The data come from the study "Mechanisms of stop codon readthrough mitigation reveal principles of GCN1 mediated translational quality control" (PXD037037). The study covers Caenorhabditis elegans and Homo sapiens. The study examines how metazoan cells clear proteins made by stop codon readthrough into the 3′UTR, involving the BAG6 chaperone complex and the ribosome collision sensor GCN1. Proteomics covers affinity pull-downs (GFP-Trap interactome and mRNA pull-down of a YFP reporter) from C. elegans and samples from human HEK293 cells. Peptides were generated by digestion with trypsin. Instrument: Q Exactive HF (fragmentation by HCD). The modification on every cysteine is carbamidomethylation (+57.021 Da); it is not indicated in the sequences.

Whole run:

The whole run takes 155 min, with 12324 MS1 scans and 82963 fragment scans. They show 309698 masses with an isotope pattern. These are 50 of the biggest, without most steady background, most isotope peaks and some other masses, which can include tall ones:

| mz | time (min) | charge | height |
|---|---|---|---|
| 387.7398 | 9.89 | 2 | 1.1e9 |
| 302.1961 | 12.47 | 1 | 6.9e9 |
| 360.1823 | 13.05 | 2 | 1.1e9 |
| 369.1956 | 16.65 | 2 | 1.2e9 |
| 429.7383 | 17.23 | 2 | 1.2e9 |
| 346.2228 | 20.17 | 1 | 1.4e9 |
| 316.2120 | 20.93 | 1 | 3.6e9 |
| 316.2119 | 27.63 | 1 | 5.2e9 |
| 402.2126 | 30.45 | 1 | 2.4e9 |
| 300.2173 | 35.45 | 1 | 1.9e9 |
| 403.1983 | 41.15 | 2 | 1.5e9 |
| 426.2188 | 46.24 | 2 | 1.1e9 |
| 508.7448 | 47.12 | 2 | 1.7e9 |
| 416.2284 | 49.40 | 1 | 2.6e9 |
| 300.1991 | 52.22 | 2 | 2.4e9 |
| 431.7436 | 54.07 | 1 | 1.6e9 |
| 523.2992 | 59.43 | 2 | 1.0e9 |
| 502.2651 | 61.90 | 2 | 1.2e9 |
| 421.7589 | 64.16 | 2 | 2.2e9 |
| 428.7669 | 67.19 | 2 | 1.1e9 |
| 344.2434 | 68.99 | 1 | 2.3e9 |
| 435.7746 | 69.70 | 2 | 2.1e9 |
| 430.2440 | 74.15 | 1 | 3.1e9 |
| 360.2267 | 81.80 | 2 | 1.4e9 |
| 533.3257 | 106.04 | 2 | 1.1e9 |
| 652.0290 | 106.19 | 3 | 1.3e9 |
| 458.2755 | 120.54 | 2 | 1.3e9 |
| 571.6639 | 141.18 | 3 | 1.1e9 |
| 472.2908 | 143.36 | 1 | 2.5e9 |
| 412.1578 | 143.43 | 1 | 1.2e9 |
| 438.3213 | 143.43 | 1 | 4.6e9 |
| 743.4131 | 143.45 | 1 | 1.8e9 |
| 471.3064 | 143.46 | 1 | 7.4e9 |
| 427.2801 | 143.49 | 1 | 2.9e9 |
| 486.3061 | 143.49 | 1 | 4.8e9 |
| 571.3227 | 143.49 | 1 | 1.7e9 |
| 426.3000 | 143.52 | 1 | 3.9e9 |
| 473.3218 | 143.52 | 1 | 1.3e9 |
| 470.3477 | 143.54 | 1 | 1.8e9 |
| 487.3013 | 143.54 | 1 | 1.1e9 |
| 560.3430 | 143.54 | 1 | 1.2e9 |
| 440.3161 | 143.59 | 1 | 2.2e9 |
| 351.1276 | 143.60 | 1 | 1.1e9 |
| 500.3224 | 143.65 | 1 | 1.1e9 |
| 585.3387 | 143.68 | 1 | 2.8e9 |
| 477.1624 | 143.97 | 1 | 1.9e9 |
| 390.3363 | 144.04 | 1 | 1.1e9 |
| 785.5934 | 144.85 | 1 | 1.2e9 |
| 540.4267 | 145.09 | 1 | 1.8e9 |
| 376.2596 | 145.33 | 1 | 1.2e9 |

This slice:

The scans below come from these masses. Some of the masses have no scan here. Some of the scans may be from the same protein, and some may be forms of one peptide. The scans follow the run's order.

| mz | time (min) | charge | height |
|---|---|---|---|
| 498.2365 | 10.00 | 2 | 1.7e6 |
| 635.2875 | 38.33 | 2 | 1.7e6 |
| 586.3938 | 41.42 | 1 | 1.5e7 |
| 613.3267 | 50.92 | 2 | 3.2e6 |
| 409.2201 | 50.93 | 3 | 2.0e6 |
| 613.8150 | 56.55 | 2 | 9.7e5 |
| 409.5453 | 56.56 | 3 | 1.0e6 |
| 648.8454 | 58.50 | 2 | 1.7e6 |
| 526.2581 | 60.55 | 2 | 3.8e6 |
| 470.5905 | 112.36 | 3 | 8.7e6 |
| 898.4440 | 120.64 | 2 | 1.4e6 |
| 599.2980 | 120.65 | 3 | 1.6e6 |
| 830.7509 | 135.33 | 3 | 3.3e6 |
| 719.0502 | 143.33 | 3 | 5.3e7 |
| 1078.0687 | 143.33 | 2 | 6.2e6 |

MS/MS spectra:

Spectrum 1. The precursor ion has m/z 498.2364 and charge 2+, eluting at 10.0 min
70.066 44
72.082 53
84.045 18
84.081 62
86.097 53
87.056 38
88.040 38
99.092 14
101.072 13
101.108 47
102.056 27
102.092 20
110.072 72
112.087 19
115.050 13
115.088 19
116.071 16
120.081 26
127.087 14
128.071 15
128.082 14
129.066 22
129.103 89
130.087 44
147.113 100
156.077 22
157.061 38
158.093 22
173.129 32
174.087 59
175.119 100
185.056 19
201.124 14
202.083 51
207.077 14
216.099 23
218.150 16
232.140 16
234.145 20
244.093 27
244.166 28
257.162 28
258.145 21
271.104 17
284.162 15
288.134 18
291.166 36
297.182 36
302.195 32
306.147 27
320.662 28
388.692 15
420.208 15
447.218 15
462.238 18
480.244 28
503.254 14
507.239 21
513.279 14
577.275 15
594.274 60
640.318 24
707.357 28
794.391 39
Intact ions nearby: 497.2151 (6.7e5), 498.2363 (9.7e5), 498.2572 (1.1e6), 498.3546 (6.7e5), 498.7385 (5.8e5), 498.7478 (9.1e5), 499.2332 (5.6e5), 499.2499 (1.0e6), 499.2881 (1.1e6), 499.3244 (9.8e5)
Peak assignments: immonium E-H2O (84.05); immonium K-NH3 (84.08); immonium L/I (86.10); a1 (87.06); immonium K (101.11); immonium E (102.06); y1-H2O (129.10); y1-NH3 (130.09); y1 (147.11); a2 (174.09); b2-NH3 (185.06); b2 (202.08); y2 (234.15); b3-H2O (271.10); y3 (291.17); y8-H2O(2+) (388.69); y4 (420.21); y5 (507.24); y6 (594.27); y7 (707.36); y8 (794.39)
Candidate: NSSLSSEGSK
Match confidence: 99%

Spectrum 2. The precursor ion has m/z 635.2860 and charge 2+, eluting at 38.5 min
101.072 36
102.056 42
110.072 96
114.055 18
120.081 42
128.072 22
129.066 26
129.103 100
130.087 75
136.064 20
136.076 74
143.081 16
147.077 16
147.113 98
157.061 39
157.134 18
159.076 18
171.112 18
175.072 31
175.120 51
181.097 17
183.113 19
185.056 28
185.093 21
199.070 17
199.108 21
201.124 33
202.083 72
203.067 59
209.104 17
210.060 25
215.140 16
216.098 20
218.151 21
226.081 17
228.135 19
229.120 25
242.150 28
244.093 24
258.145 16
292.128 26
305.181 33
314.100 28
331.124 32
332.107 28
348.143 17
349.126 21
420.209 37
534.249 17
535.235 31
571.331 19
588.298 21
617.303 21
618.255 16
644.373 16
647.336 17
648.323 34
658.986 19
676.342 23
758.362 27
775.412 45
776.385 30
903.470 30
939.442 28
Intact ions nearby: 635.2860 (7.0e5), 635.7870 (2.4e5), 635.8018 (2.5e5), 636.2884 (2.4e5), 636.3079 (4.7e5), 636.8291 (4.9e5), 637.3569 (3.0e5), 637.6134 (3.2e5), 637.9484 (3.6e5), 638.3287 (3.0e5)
Peak assignments: immonium Q (101.07); immonium E (102.06); y1-H2O (129.10); y1-NH3 (130.09); immonium Y (136.08); y1 (147.11); b2-NH3 (185.06); y2-NH3 (201.12); b2 (202.08); y2 (218.15); y3 (305.18); b3-NH3 (314.10); b3 (331.12); y4 (420.21); y5 (535.24); y6 (648.32); y7-H2O (758.36); y7 (776.39); y8 (939.44)
Candidate: SNEYQIDDSAK
Match confidence: 99%

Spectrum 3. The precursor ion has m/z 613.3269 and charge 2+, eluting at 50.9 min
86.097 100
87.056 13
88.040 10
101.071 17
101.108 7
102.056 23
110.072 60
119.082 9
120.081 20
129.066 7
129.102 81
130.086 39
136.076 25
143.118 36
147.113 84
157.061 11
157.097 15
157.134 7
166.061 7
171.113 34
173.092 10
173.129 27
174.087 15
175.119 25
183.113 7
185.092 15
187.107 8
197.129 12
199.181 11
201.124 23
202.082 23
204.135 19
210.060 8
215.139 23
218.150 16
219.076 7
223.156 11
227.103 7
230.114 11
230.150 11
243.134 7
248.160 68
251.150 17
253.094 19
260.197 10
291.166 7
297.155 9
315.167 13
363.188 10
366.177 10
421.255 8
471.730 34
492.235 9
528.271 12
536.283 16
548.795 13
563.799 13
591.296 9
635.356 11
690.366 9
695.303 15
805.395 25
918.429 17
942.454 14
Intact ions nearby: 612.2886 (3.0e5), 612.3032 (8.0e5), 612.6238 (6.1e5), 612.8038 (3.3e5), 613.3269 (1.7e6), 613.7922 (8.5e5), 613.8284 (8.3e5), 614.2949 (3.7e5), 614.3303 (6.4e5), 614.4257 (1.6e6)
Peak assignments: immonium L/I (86.10); immonium D (88.04); immonium K (101.11); immonium E (102.06); immonium H (110.07); y1-H2O (129.10); y1-NH3 (130.09); a2 (143.12); y1 (147.11); b2 (171.11); int(LH-CO) (223.16); y2-H2O (230.15); y2 (248.16); int(LH) (251.15); int(HD) (253.09); y3 (363.19); int(LHD) (366.18); b4 (421.26); y8(2+) (471.73); y4 (492.24); y9(2+) (528.27); b5 (536.28); y5 (591.30); b6 (635.36); y6 (690.37); y7 (805.40); y8 (942.45)
Candidate: AVLHDVVEDTK
Match confidence: 99%

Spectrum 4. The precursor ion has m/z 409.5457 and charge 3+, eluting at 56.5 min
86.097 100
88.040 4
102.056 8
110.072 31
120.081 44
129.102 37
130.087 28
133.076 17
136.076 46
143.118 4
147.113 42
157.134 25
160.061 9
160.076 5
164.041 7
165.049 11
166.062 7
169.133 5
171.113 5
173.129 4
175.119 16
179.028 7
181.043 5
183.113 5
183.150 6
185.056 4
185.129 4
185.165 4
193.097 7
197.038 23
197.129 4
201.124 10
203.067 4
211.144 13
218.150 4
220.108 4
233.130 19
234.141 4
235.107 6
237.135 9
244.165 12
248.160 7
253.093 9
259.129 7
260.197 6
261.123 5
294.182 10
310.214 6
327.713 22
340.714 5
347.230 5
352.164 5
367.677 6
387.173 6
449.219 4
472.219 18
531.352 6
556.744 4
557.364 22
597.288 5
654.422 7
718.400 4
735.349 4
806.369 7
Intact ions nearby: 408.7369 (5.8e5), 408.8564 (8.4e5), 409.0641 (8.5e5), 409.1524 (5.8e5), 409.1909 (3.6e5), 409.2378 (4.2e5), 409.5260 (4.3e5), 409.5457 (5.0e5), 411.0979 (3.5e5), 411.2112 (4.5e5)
Peak assignments: immonium L/I (86.10); immonium D (88.04); immonium E (102.06); immonium H (110.07); y1-H2O (129.10); y1-NH3 (130.09); y1 (147.11); a2 (157.13); b2 (185.13); y2-NH3 (201.12); y2 (218.15); int(VHD) (352.16); y4 (449.22); y8(2+) (472.22); y7 (806.37)
Candidate: AIVHDLECAAK
Match confidence: 99%

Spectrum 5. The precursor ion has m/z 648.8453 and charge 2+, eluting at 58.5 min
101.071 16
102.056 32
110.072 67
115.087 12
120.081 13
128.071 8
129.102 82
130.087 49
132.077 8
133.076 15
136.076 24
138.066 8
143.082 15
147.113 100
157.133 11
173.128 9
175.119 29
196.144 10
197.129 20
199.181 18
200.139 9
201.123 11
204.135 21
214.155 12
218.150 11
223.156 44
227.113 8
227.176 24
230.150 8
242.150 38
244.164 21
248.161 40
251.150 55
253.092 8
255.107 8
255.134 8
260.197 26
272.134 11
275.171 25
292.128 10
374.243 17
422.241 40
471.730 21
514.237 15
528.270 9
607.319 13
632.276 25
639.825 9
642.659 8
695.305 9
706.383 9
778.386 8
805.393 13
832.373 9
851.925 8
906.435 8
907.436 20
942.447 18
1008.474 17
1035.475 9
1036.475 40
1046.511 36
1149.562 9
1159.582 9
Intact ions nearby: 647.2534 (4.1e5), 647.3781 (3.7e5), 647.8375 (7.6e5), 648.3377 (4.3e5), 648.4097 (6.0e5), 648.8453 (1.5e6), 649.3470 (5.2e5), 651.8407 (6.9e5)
Compared with scan 3, this peptide measures about 71.04 Da heavier. Shared peaks include scan 3's y1, y2, y7, y8, y8(2+) and y9(2+). Moved by the same mass: scan 3's b2 to 242.15 (b3 here), b5 to 607.32 (b6 here), b6 to 706.38 (b7 here).
Peak assignments: immonium E (102.06); immonium H (110.07); a2 (115.09); y1-H2O (129.10); y1-NH3 (130.09); b2 (143.08); y1 (147.11); a3 (214.16); y2-H2O (230.15); b3 (242.15); y2 (248.16); y8(2+) (471.73); y9(2+) (528.27); b6 (607.32); b7 (706.38); y7 (805.39); y8 (942.45)
Candidate: AAVLHDVVEDTK
Match confidence: 99%

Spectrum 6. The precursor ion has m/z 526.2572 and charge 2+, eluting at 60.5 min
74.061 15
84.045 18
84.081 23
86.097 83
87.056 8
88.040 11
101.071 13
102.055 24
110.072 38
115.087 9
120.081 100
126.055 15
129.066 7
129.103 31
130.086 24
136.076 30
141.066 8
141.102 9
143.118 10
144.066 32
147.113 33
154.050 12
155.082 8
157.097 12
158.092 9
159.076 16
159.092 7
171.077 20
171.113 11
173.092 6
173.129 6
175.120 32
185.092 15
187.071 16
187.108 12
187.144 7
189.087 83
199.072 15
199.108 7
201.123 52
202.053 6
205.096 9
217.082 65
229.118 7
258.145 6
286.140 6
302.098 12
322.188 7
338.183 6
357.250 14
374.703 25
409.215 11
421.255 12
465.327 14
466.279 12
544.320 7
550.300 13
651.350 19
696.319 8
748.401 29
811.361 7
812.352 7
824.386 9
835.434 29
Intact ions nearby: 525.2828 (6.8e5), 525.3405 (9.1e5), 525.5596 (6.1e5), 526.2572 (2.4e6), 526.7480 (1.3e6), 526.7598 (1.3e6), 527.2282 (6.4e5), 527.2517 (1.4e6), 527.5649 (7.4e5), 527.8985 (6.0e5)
Peak assignments: immonium T (74.06); immonium E-H2O (84.05); immonium E (102.06); immonium F (120.08); y1-NH3 (158.09); y1 (175.12); a2 (189.09); b2-H2O (199.07); b2 (217.08); int(SPT) (286.14); y6(2+) (374.70); y7-H2O(2+) (409.22); y3 (421.26); y4 (550.30); y5 (651.35); y6 (748.40); y7 (835.43)
Candidate: SESPTEFVR
Match confidence: 99%

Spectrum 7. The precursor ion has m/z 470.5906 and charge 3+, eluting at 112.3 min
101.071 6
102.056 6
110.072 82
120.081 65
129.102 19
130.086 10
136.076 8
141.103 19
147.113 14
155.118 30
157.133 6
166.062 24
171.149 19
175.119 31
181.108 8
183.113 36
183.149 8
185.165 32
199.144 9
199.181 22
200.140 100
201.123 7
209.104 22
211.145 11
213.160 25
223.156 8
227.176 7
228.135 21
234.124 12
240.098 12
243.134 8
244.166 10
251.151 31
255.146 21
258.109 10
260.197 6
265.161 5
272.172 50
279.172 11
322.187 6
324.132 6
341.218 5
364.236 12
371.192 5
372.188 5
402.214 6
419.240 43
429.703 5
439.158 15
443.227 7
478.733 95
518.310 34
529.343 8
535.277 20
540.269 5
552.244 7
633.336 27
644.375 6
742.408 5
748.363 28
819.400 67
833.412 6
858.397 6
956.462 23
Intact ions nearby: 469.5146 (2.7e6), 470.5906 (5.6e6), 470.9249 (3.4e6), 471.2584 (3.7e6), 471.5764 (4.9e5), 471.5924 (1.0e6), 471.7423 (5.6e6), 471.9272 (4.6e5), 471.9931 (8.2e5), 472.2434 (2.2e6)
Peak assignments: immonium H (110.07); immonium F (120.08); y1 (175.12); int(HA-CO) (181.11); int(LI-CO) (199.18); a2 (200.14); int(HA) (209.10); int(IH-CO) (223.16); int(LI) (227.18); b2 (228.14); int(IH) (251.15); y2-NH3 (255.15); y2 (272.17); int(IHA) (322.19); int(HAD) (324.13); b3 (341.22); int(IIH) (364.24); y3-NH3 (402.21); y3 (419.24); int(HADD) (439.16); y8(2+) (478.73); y4 (518.31); y9(2+) (535.28); y5 (633.34); y6 (748.36); y7 (819.40); y8 (956.46)
Candidate: NLIIHADDVFPR
Match confidence: 99%

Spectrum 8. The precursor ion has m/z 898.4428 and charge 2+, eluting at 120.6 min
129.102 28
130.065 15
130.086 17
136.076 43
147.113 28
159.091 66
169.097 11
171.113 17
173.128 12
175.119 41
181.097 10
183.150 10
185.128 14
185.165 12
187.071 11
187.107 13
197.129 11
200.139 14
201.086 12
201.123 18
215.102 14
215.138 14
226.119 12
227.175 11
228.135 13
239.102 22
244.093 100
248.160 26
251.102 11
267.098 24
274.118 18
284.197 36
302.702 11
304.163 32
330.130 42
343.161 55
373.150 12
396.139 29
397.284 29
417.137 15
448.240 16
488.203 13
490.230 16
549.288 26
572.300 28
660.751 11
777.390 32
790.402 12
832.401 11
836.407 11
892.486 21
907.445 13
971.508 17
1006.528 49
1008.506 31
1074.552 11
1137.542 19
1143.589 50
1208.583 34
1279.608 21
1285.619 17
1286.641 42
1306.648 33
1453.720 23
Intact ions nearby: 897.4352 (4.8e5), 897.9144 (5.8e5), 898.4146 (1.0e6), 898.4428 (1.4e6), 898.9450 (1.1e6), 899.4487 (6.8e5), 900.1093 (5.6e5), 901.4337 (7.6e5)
Peak assignments: immonium Y (136.08); y1 (175.12); b2 (244.09); b3 (343.16); b4 (490.23); y9(2+) (572.30); y7 (892.49); y8 (1006.53); y9 (1143.59); y10 (1306.65); y11 (1453.72)
Candidate: DQVFYHNYVNELVR
Match confidence: 99%
Likely interfering peptide: VDDWAAETATWTAETK (2+, m/z 897.91): y1 (147.11); b2 (215.10); y2 (248.16); b3 (330.13); y4 (448.24); y5 (549.29); y8 (907.45); y9 (1008.51); y10 (1137.54); y11 (1208.58); y12 (1279.61)

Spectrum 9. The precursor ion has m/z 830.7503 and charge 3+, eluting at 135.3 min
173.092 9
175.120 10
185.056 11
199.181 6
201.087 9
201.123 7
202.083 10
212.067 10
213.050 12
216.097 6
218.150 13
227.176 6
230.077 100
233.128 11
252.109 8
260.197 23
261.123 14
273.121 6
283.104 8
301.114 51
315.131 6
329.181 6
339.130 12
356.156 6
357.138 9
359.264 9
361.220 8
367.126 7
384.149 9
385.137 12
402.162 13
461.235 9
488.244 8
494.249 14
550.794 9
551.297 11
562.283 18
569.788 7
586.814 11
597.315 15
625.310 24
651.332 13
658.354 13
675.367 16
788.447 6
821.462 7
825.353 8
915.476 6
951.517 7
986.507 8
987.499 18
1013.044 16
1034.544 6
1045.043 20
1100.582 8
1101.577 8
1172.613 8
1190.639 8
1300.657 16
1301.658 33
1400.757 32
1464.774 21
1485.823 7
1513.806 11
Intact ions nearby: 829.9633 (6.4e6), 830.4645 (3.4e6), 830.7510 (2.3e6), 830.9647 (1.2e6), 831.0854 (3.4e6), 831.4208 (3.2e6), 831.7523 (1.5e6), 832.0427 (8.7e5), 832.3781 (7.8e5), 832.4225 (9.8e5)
Peak assignments: int(AT) (173.09); int(IL-CO) (199.18); int(EA) (201.09); y2-NH3 (201.12); a2 (202.08); b2-H2O (212.07); b2-NH3 (213.05); int(TN) (216.10); y2 (218.15); int(IL) (227.18); b2 (230.08); int(PY-CO) (233.13); int(NH) (252.11); int(PY) (261.12); a3 (273.12); b3-H2O (283.10); b3 (301.11); int(NEA) (315.13); y3-H2O (329.18); b4-H2O (384.15); b4-NH3 (385.14); b4 (402.16); y4 (461.24); y5 (562.28); int(PYINH) (625.31); y6 (675.37); y7 (788.45); y8 (951.52); y18-CH4SO(2+) (1013.04); y18(2+) (1045.04); y11-CH4SO (1190.64); y13 (1464.77)
Candidate: DNATPYINHPIGVM[+15.9949]YILTNEAK
Match confidence: 90%

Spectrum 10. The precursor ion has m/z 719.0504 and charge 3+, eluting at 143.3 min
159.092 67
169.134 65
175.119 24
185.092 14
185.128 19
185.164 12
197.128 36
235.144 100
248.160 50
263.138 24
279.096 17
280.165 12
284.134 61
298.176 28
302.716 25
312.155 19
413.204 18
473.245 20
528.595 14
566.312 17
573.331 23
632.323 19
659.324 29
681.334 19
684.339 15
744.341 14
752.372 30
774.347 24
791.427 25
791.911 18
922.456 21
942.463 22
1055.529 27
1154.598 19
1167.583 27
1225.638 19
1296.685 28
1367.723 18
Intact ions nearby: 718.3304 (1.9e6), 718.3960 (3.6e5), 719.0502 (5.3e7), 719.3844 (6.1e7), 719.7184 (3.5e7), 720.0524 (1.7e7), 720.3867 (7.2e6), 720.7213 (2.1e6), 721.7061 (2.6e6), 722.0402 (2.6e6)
Peak assignments: a2 (235.14); y2 (248.16); b2 (263.14); int(PVT-H2O) (280.17); int(PVT) (298.18); int(DPV) (312.16); int(DPVT) (413.20); y15(2+) (791.43); y8 (942.46); y9 (1055.53); y10 (1154.60); y11 (1225.64); y12 (1296.69); y13 (1367.72)
Candidate: VYDPVTLAAAVLHDVVEDTK
Match confidence: 90%

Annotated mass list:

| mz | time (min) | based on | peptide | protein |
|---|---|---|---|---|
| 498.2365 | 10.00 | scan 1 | NSSLSSEGSK | srgp-1 |
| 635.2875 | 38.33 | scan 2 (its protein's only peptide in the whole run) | SNEYQIDDSAK | gpa-7 (rests on one peptide) |
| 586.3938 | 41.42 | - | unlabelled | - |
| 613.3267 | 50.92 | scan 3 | AVLHDVVEDTK | Guanosine-3',5'-bis(diphosphate) 3'-pyrophosphohydrolase MESH1 (O18307) |
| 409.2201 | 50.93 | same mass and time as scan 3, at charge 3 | AVLHDVVEDTK | Guanosine-3',5'-bis(diphosphate) 3'-pyrophosphohydrolase MESH1 (O18307) |
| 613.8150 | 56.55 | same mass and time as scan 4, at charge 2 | AIVHDLECAAK | srgp-1 |
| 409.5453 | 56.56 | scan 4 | AIVHDLECAAK | srgp-1 |
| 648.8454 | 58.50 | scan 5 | AAVLHDVVEDTK | Guanosine-3',5'-bis(diphosphate) 3'-pyrophosphohydrolase MESH1 (O18307) |
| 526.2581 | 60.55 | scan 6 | SESPTEFVR | srgp-1 |
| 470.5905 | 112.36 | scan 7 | NLIIHADDVFPR | srgp-1 |
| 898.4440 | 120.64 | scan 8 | DQVFYHNYVNELVR | srgp-1 |
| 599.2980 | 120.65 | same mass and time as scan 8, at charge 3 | DQVFYHNYVNELVR | srgp-1 |
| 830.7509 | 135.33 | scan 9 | DNATPYINHPIGVM[+15.9949]YILTNEAK | Guanosine-3',5'-bis(diphosphate) 3'-pyrophosphohydrolase MESH1 (O18307) |
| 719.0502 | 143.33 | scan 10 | VYDPVTLAAAVLHDVVEDTK | Guanosine-3',5'-bis(diphosphate) 3'-pyrophosphohydrolase MESH1 (O18307) |
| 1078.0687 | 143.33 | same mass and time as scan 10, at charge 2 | VYDPVTLAAAVLHDVVEDTK | Guanosine-3',5'-bis(diphosphate) 3'-pyrophosphohydrolase MESH1 (O18307) |

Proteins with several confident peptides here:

- Scans 1, 4, 6, 7 and 8: 5 peptides of Rho-GAP domain-containing protein (srgp-1, Q19370). These scans cover residues 46-56, 627-635, 692-717 and 848-857 of its 1059 residues.
- Scans 3, 5, 9 and 10: 4 peptides of Guanosine-3',5'-bis(diphosphate) 3'-pyrophosphohydrolase MESH1 (CELE_ZK909.3, O18307). These scans cover residues 79-120 of its 229 residues.